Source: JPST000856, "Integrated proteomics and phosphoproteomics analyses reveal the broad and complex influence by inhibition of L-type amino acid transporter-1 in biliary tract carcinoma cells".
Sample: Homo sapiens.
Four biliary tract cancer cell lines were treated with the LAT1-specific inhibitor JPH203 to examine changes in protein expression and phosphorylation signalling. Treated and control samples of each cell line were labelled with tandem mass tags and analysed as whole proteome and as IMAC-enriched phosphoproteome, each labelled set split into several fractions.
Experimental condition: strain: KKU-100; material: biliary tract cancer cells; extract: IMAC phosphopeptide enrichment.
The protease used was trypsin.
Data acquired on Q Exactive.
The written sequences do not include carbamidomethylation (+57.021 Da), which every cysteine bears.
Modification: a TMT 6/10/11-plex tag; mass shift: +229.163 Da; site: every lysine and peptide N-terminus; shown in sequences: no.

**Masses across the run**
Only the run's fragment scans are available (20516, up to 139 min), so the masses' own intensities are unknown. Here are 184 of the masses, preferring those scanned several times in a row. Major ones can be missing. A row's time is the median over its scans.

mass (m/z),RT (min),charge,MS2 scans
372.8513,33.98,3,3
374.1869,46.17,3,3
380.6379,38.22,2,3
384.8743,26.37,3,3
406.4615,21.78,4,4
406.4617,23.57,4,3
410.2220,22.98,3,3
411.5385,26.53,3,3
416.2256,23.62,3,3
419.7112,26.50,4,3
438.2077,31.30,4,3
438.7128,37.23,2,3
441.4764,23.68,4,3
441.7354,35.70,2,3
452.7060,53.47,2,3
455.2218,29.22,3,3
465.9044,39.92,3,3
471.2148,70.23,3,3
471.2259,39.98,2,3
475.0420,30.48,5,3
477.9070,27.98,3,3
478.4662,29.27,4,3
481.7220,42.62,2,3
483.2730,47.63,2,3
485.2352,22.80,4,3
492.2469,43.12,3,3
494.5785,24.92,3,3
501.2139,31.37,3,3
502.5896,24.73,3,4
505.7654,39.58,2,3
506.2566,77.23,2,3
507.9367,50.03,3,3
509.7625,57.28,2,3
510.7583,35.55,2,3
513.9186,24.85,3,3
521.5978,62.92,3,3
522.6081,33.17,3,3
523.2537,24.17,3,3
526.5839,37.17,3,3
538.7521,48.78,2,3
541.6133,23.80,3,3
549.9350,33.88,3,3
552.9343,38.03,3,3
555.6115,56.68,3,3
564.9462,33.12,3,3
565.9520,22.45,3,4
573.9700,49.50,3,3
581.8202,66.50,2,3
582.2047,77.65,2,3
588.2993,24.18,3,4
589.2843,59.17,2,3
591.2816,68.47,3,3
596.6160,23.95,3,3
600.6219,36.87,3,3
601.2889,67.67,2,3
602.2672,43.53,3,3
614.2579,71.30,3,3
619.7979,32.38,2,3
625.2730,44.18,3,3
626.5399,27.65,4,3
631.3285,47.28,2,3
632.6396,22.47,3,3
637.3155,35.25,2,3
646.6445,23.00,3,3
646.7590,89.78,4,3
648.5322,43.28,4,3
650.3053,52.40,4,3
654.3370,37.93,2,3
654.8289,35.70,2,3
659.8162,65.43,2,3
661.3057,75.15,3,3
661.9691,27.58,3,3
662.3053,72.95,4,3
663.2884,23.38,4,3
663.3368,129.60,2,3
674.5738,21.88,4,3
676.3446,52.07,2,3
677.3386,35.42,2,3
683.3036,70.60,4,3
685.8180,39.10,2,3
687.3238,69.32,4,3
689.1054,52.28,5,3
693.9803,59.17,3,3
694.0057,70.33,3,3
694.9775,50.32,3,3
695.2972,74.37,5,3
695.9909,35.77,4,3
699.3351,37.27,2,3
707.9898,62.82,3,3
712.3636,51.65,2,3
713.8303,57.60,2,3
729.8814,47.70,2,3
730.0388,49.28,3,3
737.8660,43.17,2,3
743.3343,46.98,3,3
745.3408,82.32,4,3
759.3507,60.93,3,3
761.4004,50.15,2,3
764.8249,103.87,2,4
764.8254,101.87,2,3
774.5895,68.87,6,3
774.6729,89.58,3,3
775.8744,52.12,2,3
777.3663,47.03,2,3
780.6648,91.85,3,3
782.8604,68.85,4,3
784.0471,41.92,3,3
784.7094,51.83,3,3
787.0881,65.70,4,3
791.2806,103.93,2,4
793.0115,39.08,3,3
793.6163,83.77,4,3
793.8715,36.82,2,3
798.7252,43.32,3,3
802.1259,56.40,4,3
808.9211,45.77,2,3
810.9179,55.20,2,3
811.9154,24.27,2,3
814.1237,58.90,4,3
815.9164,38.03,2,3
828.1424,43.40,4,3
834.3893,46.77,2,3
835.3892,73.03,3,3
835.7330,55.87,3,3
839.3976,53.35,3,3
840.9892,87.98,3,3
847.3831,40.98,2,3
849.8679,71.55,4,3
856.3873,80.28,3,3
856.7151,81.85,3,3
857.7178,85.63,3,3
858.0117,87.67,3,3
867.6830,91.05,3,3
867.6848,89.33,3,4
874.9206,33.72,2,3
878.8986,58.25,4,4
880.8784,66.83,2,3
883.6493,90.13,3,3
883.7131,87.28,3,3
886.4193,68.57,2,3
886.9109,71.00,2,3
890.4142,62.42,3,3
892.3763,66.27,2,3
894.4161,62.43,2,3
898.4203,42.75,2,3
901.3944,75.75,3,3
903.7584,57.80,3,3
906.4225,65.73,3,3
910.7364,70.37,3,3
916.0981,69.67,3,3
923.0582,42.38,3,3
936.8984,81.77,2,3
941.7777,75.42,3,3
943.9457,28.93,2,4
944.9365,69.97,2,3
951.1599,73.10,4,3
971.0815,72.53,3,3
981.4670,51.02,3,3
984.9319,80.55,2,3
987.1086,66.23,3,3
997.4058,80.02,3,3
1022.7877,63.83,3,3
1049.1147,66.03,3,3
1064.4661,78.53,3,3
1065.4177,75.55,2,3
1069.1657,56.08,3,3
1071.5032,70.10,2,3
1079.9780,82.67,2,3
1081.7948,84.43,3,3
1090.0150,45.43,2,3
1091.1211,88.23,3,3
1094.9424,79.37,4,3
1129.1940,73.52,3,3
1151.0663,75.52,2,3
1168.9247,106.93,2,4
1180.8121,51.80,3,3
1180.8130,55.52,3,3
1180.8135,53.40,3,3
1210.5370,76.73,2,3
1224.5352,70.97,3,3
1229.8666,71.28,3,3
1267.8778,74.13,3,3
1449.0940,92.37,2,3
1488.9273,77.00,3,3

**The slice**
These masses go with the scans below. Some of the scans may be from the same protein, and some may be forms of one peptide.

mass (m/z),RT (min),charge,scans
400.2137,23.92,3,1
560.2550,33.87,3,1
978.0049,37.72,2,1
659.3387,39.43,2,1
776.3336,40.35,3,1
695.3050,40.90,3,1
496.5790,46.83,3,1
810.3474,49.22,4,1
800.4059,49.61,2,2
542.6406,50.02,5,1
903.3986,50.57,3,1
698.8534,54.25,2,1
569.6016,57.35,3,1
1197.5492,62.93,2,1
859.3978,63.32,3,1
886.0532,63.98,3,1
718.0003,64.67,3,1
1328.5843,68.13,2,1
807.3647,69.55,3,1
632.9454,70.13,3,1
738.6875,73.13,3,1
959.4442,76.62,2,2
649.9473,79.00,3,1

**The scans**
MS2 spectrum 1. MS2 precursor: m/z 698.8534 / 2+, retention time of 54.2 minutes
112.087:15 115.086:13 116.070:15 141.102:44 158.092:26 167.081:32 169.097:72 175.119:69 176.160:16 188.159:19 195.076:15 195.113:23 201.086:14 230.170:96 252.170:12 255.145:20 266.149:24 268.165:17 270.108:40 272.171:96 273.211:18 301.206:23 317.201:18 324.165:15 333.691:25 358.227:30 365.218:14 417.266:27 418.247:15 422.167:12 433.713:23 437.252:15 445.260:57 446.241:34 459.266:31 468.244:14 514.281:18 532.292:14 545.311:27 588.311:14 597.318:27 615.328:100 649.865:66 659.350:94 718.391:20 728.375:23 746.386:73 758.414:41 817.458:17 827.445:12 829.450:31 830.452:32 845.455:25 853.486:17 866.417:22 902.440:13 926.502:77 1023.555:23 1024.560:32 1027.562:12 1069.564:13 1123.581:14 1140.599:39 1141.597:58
Likeliest peptide: SEVNSVLS[Phospho]PR (confidence 0.99)
Annotated peaks:
ion	m/z
y1	175.119
y2	272.171
b1	317.201
b2	446.241
b3	545.311
b4	659.350
b5	746.386
b6	845.455
y1-NH3	158.092
y2-NH3	255.145
y8-H3PO4	853.486
b5-H2O	728.375
b6-H2O	827.445
b8-H3PO4	1027.562
a2	418.247
a5	718.391
a6	817.458
p-H3PO4++	649.865
imm R-NH3	112.087
intact tag	230.170

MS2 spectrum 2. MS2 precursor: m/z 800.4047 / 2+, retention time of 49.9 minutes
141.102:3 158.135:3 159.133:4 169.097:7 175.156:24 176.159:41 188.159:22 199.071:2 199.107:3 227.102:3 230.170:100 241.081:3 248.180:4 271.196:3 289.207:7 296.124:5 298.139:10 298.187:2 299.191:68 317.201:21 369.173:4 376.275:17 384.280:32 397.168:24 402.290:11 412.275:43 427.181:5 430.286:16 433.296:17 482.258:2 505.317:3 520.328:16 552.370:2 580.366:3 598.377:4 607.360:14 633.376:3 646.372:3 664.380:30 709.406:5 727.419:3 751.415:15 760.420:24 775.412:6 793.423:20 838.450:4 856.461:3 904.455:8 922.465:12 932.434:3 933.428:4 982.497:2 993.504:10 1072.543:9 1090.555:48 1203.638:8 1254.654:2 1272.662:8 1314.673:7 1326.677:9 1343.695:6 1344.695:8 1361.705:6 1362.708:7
Likeliest peptide: S[Phospho]LPAEEGSSGK (confidence 0.99)
Annotated peaks:
ion	m/z
y1	376.275
y2	433.296
y3	520.328
y4	607.360
y5	664.380
y6	793.423
y7	922.465
y8	993.504
y9	1090.555
y10	1203.638
b1	397.168
y5-H2O	646.372
y6-H2O	775.412
y7-H2O	904.455
y9-H2O	1072.543
b2-H3PO4	412.275
b4-H3PO4	580.366
b5-H3PO4	709.406
b6-H3PO4	838.450
b8-H3PO4	982.497
a1	369.173
a2	482.258
p-H3PO4++	751.415
internal-PAE	298.139
internal-PAEE	427.181
intact tag	230.170

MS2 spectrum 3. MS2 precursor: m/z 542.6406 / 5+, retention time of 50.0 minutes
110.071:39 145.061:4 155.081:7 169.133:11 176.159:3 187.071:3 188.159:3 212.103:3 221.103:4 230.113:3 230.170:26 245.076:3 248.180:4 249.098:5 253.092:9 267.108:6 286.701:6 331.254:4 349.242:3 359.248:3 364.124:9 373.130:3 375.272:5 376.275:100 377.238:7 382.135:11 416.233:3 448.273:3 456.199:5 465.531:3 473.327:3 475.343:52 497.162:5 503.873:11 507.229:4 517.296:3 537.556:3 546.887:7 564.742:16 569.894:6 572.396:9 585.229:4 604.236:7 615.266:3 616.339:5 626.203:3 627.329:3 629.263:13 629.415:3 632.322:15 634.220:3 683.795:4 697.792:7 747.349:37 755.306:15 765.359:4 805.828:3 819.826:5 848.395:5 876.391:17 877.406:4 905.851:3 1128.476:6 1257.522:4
Likeliest peptide: FAS[Phospho]DDEHDEHDENGATGPVK selected as M+1 (confidence 0.90)
Annotated peaks:
ion	m/z
y1	376.275
y2	475.343
y3	572.396
y3++	286.701
y4	629.415
b1	377.238
b2	448.273
y1-NH3	359.248
b3-H3PO4	517.296
b4-H3PO4	632.322
b5-H3PO4	747.349
b6-H3PO4	876.391
b7-H3PO4++	507.229
b8-H3PO4	1128.476
b8-H3PO4++	564.742
b9-H3PO4	1257.522
b9-H3PO4++	629.263
b10-H3PO4++	697.792
b11-H3PO4++	755.306
b12-H3PO4++	819.826
a1	349.242
internal-GP	155.081
internal-GAT-H2O	212.103
internal-GAT	230.113
internal-DE	245.076
internal-EH-H2O	249.098
internal-HD	253.092
internal-EH	267.108
internal-DEH-H2O	364.124
internal-DEH	382.135
internal-DDEH	497.162
imm H	110.071
intact tag	230.170

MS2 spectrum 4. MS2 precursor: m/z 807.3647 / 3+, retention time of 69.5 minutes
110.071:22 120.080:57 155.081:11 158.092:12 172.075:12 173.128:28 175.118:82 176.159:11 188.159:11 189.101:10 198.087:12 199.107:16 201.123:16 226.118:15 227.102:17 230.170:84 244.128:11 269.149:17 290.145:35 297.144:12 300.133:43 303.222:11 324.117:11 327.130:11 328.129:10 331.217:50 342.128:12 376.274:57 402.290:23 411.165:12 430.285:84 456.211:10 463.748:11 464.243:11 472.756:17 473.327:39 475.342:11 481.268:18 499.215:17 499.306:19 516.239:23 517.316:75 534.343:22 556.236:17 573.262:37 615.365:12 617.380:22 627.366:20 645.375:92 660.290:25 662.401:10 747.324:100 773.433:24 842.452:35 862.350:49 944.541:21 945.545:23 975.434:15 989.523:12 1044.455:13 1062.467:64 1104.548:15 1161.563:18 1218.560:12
Likeliest peptide: TVSQQS[Phospho]FDGVSLDSSGPEDR (confidence 0.99)
Annotated peaks:
ion	m/z
y1	175.118
y2	290.145
y4	516.239
y5	573.262
y6	660.290
y7	747.324
y8	862.350
y9	975.434
y10	1062.467
y12	1218.560
b1	331.217
b2	430.285
b3	517.316
b4	645.375
b5	773.433
y1-NH3	158.092
y4-NH3	499.215
y5-NH3	556.236
y10-H2O	1044.455
b3-H2O	499.306
b4-H2O	627.366
b6-H3PO4	842.452
b7-H3PO4	989.523
b8-H3PO4	1104.548
b9-H3PO4	1161.563
a1	303.222
a2	402.290
a4	617.380
internal-GP	155.081
internal-SL-CO	173.128
internal-PE-CO	199.107
internal-SL	201.123
internal-GVS-H2O	226.118
internal-PE	227.102
internal-GVS	244.128
internal-PED-H2O	324.117
internal-PED	342.128
imm F	120.080
intact tag	230.170

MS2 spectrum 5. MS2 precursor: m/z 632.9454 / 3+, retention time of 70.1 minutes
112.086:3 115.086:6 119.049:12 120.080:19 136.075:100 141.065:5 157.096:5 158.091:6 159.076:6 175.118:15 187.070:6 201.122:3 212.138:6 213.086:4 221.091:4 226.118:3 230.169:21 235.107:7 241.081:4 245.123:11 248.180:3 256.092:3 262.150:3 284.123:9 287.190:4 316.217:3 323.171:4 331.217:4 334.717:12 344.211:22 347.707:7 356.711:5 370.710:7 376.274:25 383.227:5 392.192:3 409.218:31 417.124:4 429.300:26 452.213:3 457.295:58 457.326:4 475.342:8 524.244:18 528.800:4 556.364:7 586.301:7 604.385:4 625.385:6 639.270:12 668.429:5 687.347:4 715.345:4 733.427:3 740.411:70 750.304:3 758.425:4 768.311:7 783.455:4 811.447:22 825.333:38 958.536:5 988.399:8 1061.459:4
Likeliest peptide: GGLVS[Phospho]DAYGEDDFSR (confidence 0.99)
Annotated peaks:
ion	m/z
y1	175.118
y2	262.150
y3	409.218
y4	524.244
y5	639.270
y6	768.311
y7	825.333
y8	988.399
b1	287.190
b2	344.211
b3	457.295
b4	556.364
y1-NH3	158.091
y2-NH3	245.123
y3-NH3	392.192
y6-H2O	750.304
b5-H3PO4	625.385
b6-H3PO4	740.411
b7-H3PO4	811.447
a2	316.217
a3	429.300
internal-DA-CO	159.076
internal-DA	187.070
internal-YG	221.091
internal-AY	235.107
internal-GEDD	417.124
imm R-NH3	112.086
imm F	120.080
imm Y	136.075
intact tag	230.169

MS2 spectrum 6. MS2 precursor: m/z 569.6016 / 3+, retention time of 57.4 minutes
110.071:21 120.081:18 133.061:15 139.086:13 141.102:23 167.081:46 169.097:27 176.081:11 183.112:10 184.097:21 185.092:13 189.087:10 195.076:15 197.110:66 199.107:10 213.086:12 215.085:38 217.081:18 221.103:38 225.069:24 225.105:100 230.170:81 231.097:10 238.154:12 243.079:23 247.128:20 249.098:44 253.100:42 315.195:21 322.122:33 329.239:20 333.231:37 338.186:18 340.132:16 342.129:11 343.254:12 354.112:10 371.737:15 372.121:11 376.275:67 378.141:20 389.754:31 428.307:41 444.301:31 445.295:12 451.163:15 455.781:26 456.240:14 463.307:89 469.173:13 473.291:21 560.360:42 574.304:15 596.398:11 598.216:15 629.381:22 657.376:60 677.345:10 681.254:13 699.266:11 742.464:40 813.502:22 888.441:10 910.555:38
Likeliest peptide: unknown

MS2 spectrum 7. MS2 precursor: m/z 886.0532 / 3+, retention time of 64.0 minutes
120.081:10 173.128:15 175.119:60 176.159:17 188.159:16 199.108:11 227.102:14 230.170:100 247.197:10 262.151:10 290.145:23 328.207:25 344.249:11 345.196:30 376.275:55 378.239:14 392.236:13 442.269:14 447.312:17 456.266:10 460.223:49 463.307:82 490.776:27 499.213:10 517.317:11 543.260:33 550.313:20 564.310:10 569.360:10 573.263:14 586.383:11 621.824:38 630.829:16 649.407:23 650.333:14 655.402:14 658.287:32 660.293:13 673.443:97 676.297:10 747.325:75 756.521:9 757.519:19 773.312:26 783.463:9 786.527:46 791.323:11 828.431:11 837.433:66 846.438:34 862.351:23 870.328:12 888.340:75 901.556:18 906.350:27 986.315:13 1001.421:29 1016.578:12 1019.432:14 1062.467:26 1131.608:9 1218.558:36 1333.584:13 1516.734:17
Compared with scan 4, this peptide measures about 236.07 Da heavier. Recurring here: that scan's y1, y2, y5, y6, y7, y8, y10 and y12.
Likeliest peptide: RTVS[Phospho]QQS[Phospho]FDGVSLDSSGPEDR (confidence 0.98)
Annotated peaks:
ion	m/z
y1	175.119
y2	290.145
y5	573.263
y6	660.293
y7	747.325
y8	862.351
y10	1062.467
y12	1218.558
y13	1333.584
b3	586.383
y4-NH3	499.213
y13-H2O++	658.287
b3-NH3	569.360
b4-H3PO4	655.402
b4-H3PO4++	328.207
b5-H3PO4	783.463
b5-H3PO4++	392.236
b6-H3PO4++	456.266
imm F	120.081
intact tag	230.170

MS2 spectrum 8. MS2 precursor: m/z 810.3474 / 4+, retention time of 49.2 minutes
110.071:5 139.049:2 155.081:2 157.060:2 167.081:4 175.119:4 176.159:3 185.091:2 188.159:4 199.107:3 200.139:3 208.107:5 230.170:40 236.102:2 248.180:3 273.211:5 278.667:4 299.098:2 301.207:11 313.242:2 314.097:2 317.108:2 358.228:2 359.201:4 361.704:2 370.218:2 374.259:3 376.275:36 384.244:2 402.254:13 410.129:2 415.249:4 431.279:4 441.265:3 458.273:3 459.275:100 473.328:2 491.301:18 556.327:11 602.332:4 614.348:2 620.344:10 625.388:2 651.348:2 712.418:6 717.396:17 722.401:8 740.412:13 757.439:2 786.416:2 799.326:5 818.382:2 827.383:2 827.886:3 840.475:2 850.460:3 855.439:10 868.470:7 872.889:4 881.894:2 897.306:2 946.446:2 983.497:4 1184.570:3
Likeliest peptide: ATGPPSQN[Deamidated]S[Phospho]NIGTGRGSEGDCS[Phospho]PEDK selected as M+1 (confidence 0.80); ATGPPSQNS[Phospho]N[Deamidated]IGTGRGSEGDCS[Phospho]PEDK selected as M+1 (confidence 0.05)
Annotated peaks under the best match:
ion	m/z
y1	376.275
y2	491.301
y3	620.344
y4	717.396
y4++	359.201
b1	301.207
b2	402.254
b3	459.275
b4	556.327
b6	740.412
b7	868.470
b8	983.497
y3-H2O	602.332
y5-H3PO4	786.416
y6-H3PO4	946.446
y15-H3PO4++	881.894
b2-H2O	384.244
b3-H2O	441.265
b6-H2O	722.401
b7-H2O	850.460
a1	273.211
a2	374.259
a3	431.279
a6	712.418
a7	840.475
internal-GP	155.081
internal-PS-H2O	167.081
internal-PS	185.091
intact tag	230.170

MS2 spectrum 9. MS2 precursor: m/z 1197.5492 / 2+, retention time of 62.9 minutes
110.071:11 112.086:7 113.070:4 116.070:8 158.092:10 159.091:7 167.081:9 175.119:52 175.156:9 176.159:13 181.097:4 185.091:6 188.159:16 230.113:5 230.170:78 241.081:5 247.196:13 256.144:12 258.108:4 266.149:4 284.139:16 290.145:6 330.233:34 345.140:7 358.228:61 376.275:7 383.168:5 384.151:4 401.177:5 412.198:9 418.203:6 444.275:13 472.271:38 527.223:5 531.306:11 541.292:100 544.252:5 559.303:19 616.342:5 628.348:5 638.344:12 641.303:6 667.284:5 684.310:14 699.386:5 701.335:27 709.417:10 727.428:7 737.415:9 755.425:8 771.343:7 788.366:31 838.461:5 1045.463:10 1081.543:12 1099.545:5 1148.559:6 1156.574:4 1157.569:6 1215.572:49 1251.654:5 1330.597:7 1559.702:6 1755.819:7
Likeliest peptide: QNS[Phospho]PVTQDGIQESPWQDR (confidence 0.90); QNSPVT[Phospho]QDGIQESPWQDR (confidence 0.05)
The site of the modification is ambiguous.
Annotated peaks under the best match:
ion	m/z
y1	175.119
y2	290.145
y3	418.203
y5	701.335
y6	788.366
y8	1045.463
y10	1215.572
y11	1330.597
y13	1559.702
y15	1755.819
b1	358.228
b2	472.271
y1-NH3	158.092
y3-NH3	401.177
y5-NH3	684.310
y6-NH3	771.343
b3-H3PO4	541.292
b4-H3PO4	638.344
b5-H3PO4	737.415
b6-H3PO4	838.461
b8-H3PO4	1081.543
b10-H3PO4	1251.654
a1	330.233
a2	444.275
p-H3PO4++	1148.559
internal-SP-H2O	167.081
internal-SP	185.091
internal-TQ	230.113
internal-PW-CO	256.144
internal-QE	258.108
internal-PW	284.139
internal-TQD	345.140
internal-PWQ	412.198
internal-PWQD	527.223
imm R-NH3	112.086
imm W	159.091
intact tag	230.170

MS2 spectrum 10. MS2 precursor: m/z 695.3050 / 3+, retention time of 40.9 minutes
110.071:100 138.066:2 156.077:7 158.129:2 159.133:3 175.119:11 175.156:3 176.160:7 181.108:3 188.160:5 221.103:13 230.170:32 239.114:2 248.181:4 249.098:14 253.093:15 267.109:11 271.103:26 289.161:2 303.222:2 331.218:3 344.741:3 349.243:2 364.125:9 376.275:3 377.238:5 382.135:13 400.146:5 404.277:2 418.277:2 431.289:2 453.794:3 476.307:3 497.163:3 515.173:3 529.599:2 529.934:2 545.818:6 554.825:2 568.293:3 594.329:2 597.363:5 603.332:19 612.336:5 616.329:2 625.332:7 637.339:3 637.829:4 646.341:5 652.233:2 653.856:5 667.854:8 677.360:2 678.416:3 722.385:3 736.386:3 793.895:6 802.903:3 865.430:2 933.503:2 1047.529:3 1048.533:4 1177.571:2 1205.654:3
Likeliest peptide: TKFAS[Phospho]DDEHDEHD (confidence 0.99)
Annotated peaks:
ion	m/z
y2	271.103
y3	400.146
y4	515.173
y5	652.233
b1	331.218
b2++	344.741
b3++	418.277
b4++	453.794
y2-H2O	253.093
y3-H2O	382.135
y4-H2O	497.163
b6-H3PO4++	545.818
b7-H3PO4	1205.654
b7-H3PO4++	603.332
b8-H3PO4++	667.854
b9-H3PO4++	736.386
b10-H3PO4++	793.895
a1	303.222
internal-EH-CO	239.114
internal-EH-H2O	249.098
internal-EH	267.109
imm H	110.071
intact tag	230.170

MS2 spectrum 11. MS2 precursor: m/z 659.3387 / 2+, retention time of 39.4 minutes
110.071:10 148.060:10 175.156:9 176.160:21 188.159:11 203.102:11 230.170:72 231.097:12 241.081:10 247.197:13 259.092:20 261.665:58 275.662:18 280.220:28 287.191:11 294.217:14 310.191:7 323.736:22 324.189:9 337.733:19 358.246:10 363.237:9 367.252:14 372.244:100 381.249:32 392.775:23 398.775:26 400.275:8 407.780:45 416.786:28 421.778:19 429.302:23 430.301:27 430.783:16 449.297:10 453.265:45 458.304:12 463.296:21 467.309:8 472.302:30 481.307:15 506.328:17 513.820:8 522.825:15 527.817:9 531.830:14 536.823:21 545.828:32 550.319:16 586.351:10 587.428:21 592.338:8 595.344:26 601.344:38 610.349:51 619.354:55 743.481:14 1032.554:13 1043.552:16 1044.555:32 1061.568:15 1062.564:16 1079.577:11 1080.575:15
Likeliest peptide: KSS[Phospho]VTEE (confidence 0.65); KSSVT[Phospho]EE (confidence 0.25)
The site of the modification is ambiguous.
Annotated peaks under the best match:
ion	m/z
y1	148.060
b1	587.428
y2-H2O	259.092
b3-H3PO4	743.481
b4-H3PO4++	421.778
b5-H3PO4++	472.302
b6-H3PO4++	536.823
p-H3PO4++	610.349
intact tag	230.170

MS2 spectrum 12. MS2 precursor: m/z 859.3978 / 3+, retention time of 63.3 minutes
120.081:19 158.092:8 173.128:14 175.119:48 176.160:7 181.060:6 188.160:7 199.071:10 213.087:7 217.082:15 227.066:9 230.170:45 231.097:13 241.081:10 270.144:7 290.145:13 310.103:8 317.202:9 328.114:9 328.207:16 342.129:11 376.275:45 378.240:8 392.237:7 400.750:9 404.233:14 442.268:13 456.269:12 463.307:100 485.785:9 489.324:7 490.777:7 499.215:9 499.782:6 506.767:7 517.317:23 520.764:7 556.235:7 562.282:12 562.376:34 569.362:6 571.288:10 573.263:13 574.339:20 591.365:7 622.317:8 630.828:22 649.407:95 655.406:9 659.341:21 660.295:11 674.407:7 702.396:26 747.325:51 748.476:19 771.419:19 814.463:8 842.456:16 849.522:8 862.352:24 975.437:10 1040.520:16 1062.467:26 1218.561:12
Compared with scan 7, this peptide measures about 79.97 Da lighter. The peaks in common include that scan's y1, y2, y5, y6, y7, y8, y10 and y12.
Likeliest peptide: RTVS[Phospho]QQSFDGVSLDSSGPEDR (confidence 0.95); RT[Phospho]VSQQSFDGVSLDSSGPEDR (confidence 0.05)
The site of the modification is ambiguous.
Annotated peaks under the best match:
ion	m/z
y1	175.119
y2	290.145
y5	573.263
y6	660.295
y7	747.325
y8	862.352
y9	975.437
y10	1062.467
y12	1218.561
y1-NH3	158.092
y4-NH3	499.215
y5-NH3	556.235
b3-NH3	569.362
b4-H3PO4	655.406
b4-H3PO4++	328.207
b5-H3PO4++	392.237
b6-H3PO4++	456.269
b7-H3PO4++	499.782
b9-H3PO4++	630.828
b10-H3PO4++	659.341
internal-PED	342.129
imm F	120.081
intact tag	230.170

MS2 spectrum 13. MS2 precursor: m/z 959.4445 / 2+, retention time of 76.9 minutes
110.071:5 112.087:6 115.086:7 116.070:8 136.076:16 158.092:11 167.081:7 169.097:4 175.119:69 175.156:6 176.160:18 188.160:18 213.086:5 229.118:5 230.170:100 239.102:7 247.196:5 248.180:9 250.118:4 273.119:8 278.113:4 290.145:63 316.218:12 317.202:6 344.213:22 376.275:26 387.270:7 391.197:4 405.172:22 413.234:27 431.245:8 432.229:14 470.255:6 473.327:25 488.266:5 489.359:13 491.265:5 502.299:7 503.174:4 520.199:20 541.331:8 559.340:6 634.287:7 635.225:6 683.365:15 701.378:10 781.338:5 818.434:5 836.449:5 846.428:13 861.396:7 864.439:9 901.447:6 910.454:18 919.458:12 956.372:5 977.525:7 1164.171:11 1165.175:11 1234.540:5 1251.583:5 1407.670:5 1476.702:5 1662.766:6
Likeliest peptide: NS[Phospho]GVNYLILDDDDR (confidence 0.99)
Annotated peaks:
ion	m/z
y1	175.119
y2	290.145
y3	405.172
y4	520.199
y5	635.225
y7	861.396
y10	1251.583
y12	1407.670
b1	344.213
b5	781.338
y1-NH3	158.092
y2-NH3	273.119
y4-NH3	503.174
y13-H3PO4	1476.702
b2-H3PO4	413.234
b3-H3PO4	470.255
b5-H3PO4	683.365
b6-H3PO4	846.428
a1	316.218
p-H3PO4++	910.454
internal-LD	229.118
internal-NY-CO	250.118
internal-NY	278.113
internal-NYL	391.197
imm R-NH3	112.087
imm Y	136.076
intact tag	230.170

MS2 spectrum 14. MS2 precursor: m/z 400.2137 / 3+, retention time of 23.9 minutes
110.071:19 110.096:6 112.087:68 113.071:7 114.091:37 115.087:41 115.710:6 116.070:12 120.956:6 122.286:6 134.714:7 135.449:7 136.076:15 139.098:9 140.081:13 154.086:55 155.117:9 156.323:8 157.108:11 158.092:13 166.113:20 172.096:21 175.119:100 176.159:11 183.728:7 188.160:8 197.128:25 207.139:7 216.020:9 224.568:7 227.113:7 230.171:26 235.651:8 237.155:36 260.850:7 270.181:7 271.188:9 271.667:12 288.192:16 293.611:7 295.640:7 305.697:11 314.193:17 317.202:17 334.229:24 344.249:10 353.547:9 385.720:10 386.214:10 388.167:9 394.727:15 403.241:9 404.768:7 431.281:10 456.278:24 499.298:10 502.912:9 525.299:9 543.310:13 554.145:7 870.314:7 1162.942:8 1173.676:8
Likeliest peptide: no confident match

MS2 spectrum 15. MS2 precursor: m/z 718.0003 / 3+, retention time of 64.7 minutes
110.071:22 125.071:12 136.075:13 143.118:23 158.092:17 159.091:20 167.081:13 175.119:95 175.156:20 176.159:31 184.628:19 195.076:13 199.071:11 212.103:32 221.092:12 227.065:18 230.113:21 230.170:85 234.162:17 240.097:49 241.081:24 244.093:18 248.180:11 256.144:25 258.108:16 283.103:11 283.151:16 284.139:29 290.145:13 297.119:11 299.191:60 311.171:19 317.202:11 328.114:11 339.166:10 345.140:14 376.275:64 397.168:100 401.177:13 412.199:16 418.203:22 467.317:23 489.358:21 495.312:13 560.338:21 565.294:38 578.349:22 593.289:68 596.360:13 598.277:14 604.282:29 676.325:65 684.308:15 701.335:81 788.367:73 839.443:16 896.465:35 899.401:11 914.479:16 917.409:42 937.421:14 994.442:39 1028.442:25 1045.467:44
Compared with scan 9, this peptide measures about 242.10 Da lighter. Recurring here: scan 9's y1, y2, y3, y5, y6 and y8.
Likeliest peptide: S[Phospho]PVTQDGIQESPWQDR (confidence 0.99)
Annotated peaks:
ion	m/z
y1	175.119
y2	290.145
y3	418.203
y4	604.282
y5	701.335
y6	788.367
y7	917.409
y8	1045.467
b1	397.168
b3	593.289
b6	937.421
b7	994.442
y1-NH3	158.092
y3-NH3	401.177
y5-NH3	684.308
y7-H2O	899.401
y8-NH3	1028.442
b3-H3PO4	495.312
b4-H3PO4	596.360
b4-H2O	676.325
b6-H3PO4	839.443
b7-H3PO4	896.465
a3	565.294
internal-TQ-H2O	212.103
internal-TQ	230.113
internal-QE-H2O	240.097
internal-QD	244.093
internal-PW-CO	256.144
internal-QE	258.108
internal-PW	284.139
internal-TQD	345.140
internal-PWQ	412.199
internal-PVTQDG	598.277
imm W	159.091
intact tag	230.170

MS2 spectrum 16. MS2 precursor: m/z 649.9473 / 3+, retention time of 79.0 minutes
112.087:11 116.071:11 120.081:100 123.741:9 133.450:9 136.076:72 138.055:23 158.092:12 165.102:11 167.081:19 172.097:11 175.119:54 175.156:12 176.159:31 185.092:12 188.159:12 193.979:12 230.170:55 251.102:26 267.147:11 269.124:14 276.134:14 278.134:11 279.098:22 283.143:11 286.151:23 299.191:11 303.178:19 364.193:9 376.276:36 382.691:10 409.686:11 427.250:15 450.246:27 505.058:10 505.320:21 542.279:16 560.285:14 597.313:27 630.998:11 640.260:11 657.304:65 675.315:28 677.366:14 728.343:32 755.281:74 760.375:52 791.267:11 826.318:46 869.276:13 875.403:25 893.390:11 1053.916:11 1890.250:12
Likeliest peptide: S[Phospho]QDDAM[Oxidation]VDYFFQR selected as M+1 (confidence 0.99)
Annotated peaks:
ion	m/z
y1	175.119
y2	303.178
y3	450.246
y4	597.313
y5	760.375
y6	875.403
b3	640.260
b4	755.281
b5	826.318
y1-NH3	158.092
y2-NH3	286.151
b2-H3PO4	427.250
b3-H3PO4	542.279
b4-H3PO4	657.304
b5-H3PO4	728.343
internal-DY-CO	251.102
internal-FQ	276.134
internal-DY	279.098
imm R-NH3	112.087
imm F	120.081
imm Y	136.076
intact tag	230.170

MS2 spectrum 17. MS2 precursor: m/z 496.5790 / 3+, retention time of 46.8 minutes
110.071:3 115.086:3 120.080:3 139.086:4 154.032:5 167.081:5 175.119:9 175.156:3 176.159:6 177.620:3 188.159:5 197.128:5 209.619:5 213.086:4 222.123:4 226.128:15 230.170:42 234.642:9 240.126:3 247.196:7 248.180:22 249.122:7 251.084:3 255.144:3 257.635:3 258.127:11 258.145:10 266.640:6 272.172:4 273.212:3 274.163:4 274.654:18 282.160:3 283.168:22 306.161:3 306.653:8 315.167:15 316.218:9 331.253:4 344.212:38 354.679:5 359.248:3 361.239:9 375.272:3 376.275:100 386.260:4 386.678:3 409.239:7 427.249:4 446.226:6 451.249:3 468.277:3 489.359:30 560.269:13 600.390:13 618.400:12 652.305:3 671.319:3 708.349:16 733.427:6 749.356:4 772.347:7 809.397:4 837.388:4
Likeliest peptide: NM[Oxidation]S[Phospho]PDEIK (confidence 0.99)
Annotated peaks:
ion	m/z
y1	376.275
y2	489.359
y3	618.400
y4	733.427
b1	344.212
y1-NH3	359.248
y3-H2O	600.390
b2-CH4SO	427.249
b3-H3PO4	560.269
b5-H3PO4	772.347
a1	316.218
intact tag	230.170

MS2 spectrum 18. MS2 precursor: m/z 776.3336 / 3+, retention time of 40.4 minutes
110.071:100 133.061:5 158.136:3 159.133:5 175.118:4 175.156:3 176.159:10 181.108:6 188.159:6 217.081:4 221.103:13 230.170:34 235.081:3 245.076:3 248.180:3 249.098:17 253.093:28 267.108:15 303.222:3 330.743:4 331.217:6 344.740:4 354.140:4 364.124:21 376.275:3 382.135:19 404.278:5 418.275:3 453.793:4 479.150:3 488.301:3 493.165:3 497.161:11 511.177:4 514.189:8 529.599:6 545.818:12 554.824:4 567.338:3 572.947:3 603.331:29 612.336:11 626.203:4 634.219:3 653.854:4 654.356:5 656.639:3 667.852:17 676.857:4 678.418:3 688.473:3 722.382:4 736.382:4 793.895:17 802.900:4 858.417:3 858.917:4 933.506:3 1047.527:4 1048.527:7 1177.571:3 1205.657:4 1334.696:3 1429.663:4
Compared with scan 10, this peptide measures about 243.09 Da heavier. Recurring here: scan 10's b1, b2++, b3++ and b4++. Moved by the same mass: scan 10's y2 to 514.189 (y4 here).
Likeliest peptide: TKFAS[Phospho]DDEHDEHDEN (confidence 0.99)
Annotated peaks:
ion	m/z
y1	133.061
y4	514.189
b1	331.217
b2	688.473
b2++	344.740
b3++	418.275
b4++	453.793
y2-NH3	245.076
y4-NH3	497.161
y5-NH3	626.203
b5-H3PO4++	488.301
b6-H3PO4++	545.818
b7-H3PO4	1205.657
b7-H3PO4++	603.331
b8-H3PO4	1334.696
b8-H3PO4++	667.852
b9-H3PO4++	736.382
b10-H3PO4++	793.895
b11-H3PO4++	858.417
a1	303.222
internal-EH-H2O	249.098
internal-HD	253.093
internal-EH	267.108
internal-DEH-H2O	364.124
internal-DEH	382.135
internal-EHDE	511.177
imm H	110.071
intact tag	230.170
b11-H3PO4++ M+1	858.917

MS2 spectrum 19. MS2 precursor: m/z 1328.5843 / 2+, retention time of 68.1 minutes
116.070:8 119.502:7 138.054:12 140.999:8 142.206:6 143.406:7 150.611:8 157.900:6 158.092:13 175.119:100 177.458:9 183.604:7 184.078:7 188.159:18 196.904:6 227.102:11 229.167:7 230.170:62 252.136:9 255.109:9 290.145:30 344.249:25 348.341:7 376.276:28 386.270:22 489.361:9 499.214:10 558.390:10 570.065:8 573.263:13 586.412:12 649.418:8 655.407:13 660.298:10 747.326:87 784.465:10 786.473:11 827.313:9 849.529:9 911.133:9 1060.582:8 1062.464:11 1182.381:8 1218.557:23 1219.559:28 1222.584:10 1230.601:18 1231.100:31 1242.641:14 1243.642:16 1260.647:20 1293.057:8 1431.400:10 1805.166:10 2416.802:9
The same neutral mass as scan 7, in a different charge state, but 4 min later. Recurring here: that scan's y1, y2, y5, y6, y7, y10 and y12.
Likeliest peptide: RTVS[Phospho]QQS[Phospho]FDGVSLDSSGPEDR (confidence 0.55); RT[Phospho]VSQQS[Phospho]FDGVSLDSSGPEDR (confidence 0.25)
The site of the modification is ambiguous.
Annotated peaks under the best match:
ion	m/z
y1	175.119
y2	290.145
y5	573.263
y6	660.298
y7	747.326
y10	1062.464
y12	1218.557
b1	386.270
y1-NH3	158.092
y4-NH3	499.214
b4-H3PO4	655.407
a3	558.390
intact tag	230.170
y12 M+1	1219.559

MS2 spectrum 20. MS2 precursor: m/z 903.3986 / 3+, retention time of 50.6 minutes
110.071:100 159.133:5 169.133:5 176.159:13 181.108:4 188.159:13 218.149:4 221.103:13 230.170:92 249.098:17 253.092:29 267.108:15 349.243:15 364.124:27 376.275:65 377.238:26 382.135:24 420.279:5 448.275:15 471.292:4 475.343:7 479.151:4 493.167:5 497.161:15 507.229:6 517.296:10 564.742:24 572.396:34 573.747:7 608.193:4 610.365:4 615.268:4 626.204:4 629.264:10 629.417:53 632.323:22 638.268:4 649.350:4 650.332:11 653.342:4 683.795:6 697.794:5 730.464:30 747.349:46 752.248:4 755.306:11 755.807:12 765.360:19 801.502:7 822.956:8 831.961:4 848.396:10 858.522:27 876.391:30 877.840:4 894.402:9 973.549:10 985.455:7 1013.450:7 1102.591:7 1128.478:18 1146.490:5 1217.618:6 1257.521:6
Likeliest peptide: FAS[Phospho]DDEHDEHDENGATGPVK (confidence 0.99)
Annotated peaks:
ion	m/z
y1	376.275
y2	475.343
y3	572.396
y4	629.417
y5	730.464
y6	801.502
y7	858.522
b1	377.238
b2	448.275
b3	615.268
b3-H3PO4	517.296
b4-H3PO4	632.323
b5-H3PO4	747.349
b6-H3PO4	876.391
b7-H3PO4	1013.450
b7-H3PO4++	507.229
b8-H3PO4	1128.478
b8-H3PO4++	564.742
b9-H3PO4	1257.521
b9-H3PO4++	629.264
b10-H3PO4++	697.794
b11-H3PO4++	755.306
a1	349.243
a2	420.279
internal-EH-H2O	249.098
internal-HD	253.092
internal-EH	267.108
internal-DEH-H2O	364.124
internal-DEH	382.135
internal-DDEH	497.161
imm H	110.071
intact tag	230.170
b11-H3PO4++ M+1	755.807

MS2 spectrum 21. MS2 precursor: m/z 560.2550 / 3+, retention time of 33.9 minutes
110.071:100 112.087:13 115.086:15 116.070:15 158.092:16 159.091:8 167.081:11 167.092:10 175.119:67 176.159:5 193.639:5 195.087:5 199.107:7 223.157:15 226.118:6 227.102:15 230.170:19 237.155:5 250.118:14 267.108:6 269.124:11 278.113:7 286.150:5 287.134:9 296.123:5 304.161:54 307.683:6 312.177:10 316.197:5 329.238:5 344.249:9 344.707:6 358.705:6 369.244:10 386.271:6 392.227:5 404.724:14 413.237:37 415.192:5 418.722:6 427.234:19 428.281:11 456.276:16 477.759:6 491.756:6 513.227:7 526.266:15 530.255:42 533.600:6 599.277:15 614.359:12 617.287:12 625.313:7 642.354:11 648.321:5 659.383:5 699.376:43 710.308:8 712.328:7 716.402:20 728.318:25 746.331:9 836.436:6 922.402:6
Likeliest peptide: RSWGHES[Phospho]PEER (confidence 0.99)
Annotated peaks:
ion	m/z
y1	175.119
y2	304.161
y4	530.255
b1	386.271
b1++	193.639
b2++	237.155
b3	659.383
b4	716.402
b4++	358.705
b5++	427.234
b6++	491.756
y1-NH3	158.092
y2-H2O	286.150
y2-NH3	287.134
y3-H2O	415.192
y4-NH3	513.227
y5-H3PO4	599.277
y6-H3PO4	728.318
y8-H3PO4	922.402
b2-NH3	456.276
b3-NH3	642.354
b4-NH3	699.376
b5-NH3	836.436
b5-NH3++	418.722
b7-H3PO4++	526.266
internal-GH-CO	167.092
internal-GH	195.087
internal-PE-CO	199.107
internal-PE	227.102
internal-HE	267.108
imm H	110.071
imm R-NH3	112.087
imm W	159.091
intact tag	230.170

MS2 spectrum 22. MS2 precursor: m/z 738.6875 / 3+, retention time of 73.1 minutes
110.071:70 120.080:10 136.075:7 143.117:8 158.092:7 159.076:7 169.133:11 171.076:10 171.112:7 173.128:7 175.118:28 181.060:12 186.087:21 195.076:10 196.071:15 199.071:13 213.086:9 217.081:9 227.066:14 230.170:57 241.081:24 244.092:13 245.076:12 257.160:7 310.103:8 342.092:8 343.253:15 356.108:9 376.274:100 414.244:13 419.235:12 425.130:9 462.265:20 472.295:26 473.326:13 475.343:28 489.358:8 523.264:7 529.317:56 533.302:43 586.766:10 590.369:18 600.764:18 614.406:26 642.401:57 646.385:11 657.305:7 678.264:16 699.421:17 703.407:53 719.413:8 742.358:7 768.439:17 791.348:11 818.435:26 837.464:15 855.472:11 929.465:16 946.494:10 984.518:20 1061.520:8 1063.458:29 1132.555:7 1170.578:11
Likeliest peptide: LEGLGS[Phospho]SEADQDGLASTVR (confidence 0.65); LEGLGSS[Phospho]EADQDGLASTVR (confidence 0.30)
The site of the modification is ambiguous.
Annotated peaks under the best match:
ion	m/z
y1	175.118
y4	462.265
y5	533.302
y6	646.385
y7	703.407
y8	818.435
y9	946.494
y10	1061.520
y11	1132.555
b1	343.253
b2	472.295
b3	529.317
b4	642.401
b5	699.421
y1-NH3	158.092
y2-NH3	257.160
y9-NH3	929.465
b6-H3PO4	768.439
b7-H3PO4	855.472
b8-H3PO4	984.518
b10-H3PO4	1170.578
a4	614.406
intact tag	230.170

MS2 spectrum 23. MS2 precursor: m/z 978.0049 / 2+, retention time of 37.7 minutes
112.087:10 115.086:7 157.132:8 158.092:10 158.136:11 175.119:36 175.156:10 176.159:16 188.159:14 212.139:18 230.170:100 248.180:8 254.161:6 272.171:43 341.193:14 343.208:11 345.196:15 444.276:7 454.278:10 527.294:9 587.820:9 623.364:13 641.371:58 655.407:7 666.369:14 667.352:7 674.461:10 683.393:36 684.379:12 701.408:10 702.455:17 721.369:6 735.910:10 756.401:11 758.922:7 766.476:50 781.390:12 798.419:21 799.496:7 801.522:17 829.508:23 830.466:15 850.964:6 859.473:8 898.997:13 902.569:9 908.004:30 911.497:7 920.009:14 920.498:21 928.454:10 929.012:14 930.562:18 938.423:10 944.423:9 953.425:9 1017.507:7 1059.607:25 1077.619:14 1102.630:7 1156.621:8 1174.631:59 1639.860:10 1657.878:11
Likeliest peptide: DKVEEN[Deamidated]S[Phospho]VRSPR (confidence 0.85)
Annotated peaks:
ion	m/z
y1	175.119
y2	272.171
b1	345.196
b2	702.455
b3	801.522
b4	930.562
b5	1059.607
b6	1174.631
b6++	587.820
y1-NH3	158.092
y2-H2O	254.161
y3-H2O	341.193
y6-H3PO4	683.393
y7-H3PO4	798.419
b6-H2O	1156.621
a2	674.461
a4	902.569
p-H3PO4++	929.012
internal-VRS	343.208
imm R-NH3	112.087
intact tag	230.170

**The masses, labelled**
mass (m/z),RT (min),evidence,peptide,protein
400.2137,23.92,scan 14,not assigned,-
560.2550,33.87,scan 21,RSWGHES[Phospho]PEER,GPATCH8
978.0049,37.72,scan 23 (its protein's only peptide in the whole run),DKVEEN[Deamidated]S[Phospho]VRSPR,PHF3 (rests on one peptide)
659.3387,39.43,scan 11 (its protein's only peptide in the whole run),KSS[Phospho]VTEE (site uncertain),UFL1 (rests on one peptide)
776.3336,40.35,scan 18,TKFAS[Phospho]DDEHDEHDEN,SSB
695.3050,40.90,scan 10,TKFAS[Phospho]DDEHDEHD,SSB
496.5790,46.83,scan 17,NM[Oxidation]S[Phospho]PDEIK,SAP30BP
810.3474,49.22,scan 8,ATGPPSQN[Deamidated]S[Phospho]NIGTGRGSEGDCS[Phospho]PEDK selected as M+1 (uncertain),GPATCH8
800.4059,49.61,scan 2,S[Phospho]LPAEEGSSGK,GPATCH8
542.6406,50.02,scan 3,FAS[Phospho]DDEHDEHDENGATGPVK selected as M+1,SSB
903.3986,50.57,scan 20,FAS[Phospho]DDEHDEHDENGATGPVK,SSB
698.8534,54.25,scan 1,SEVNSVLS[Phospho]PR,PUM1
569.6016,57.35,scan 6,not assigned,-
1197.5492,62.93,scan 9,QNS[Phospho]PVTQDGIQESPWQDR (site uncertain),BCAR3
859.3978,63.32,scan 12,RTVS[Phospho]QQSFDGVSLDSSGPEDR (site uncertain),BLTP3A
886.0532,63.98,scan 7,RTVS[Phospho]QQS[Phospho]FDGVSLDSSGPEDR,BLTP3A
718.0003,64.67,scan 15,S[Phospho]PVTQDGIQESPWQDR,BCAR3
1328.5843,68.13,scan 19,RTVS[Phospho]QQS[Phospho]FDGVSLDSSGPEDR (site uncertain),BLTP3A
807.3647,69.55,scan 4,TVSQQS[Phospho]FDGVSLDSSGPEDR,BLTP3A
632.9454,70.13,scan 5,GGLVS[Phospho]DAYGEDDFSR,SAP30BP
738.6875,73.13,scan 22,LEGLGS[Phospho]SEADQDGLASTVR (site uncertain),CKAP4
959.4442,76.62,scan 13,NS[Phospho]GVNYLILDDDDR,BCAR3
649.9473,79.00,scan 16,S[Phospho]QDDAM[Oxidation]VDYFFQR selected as M+1,PUM1

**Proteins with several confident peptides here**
- Scans 1 and 16: 2 peptides of Pumilio homolog 1 (PUM1, Q14671). These scans cover residues 75-87 and 202-211 of its 1186 residues.
- Scans 2, 8 and 21: 3 peptides of G patch domain-containing protein 8 (GPATCH8, Q9UKJ3). These scans cover residues 758-768, 1008-1018 and 1060-1085 of its 1502 residues.
- Scans 3, 10, 18 and 20: 3 peptides of Lupus La protein (SSB, P05455). These scans cover residues 362-383 of its 408 residues.
- Scans 4, 7, 12 and 19: 2 peptides of Bridge-like lipid transfer protein family member 3A (BLTP3A, Q6BDS2). These scans cover residues 1100-1120 of its 1440 residues.
- Scans 5 and 17: 2 peptides of SAP30-binding protein (SAP30BP, Q9UHR5). These scans cover residues 39-53 and 111-118 of its 308 residues.
- Scans 9, 13 and 15: 3 peptides of Breast cancer anti-estrogen resistance protein 3 (BCAR3, O75815). These scans cover residues 81-98 and 470-483 of its 825 residues.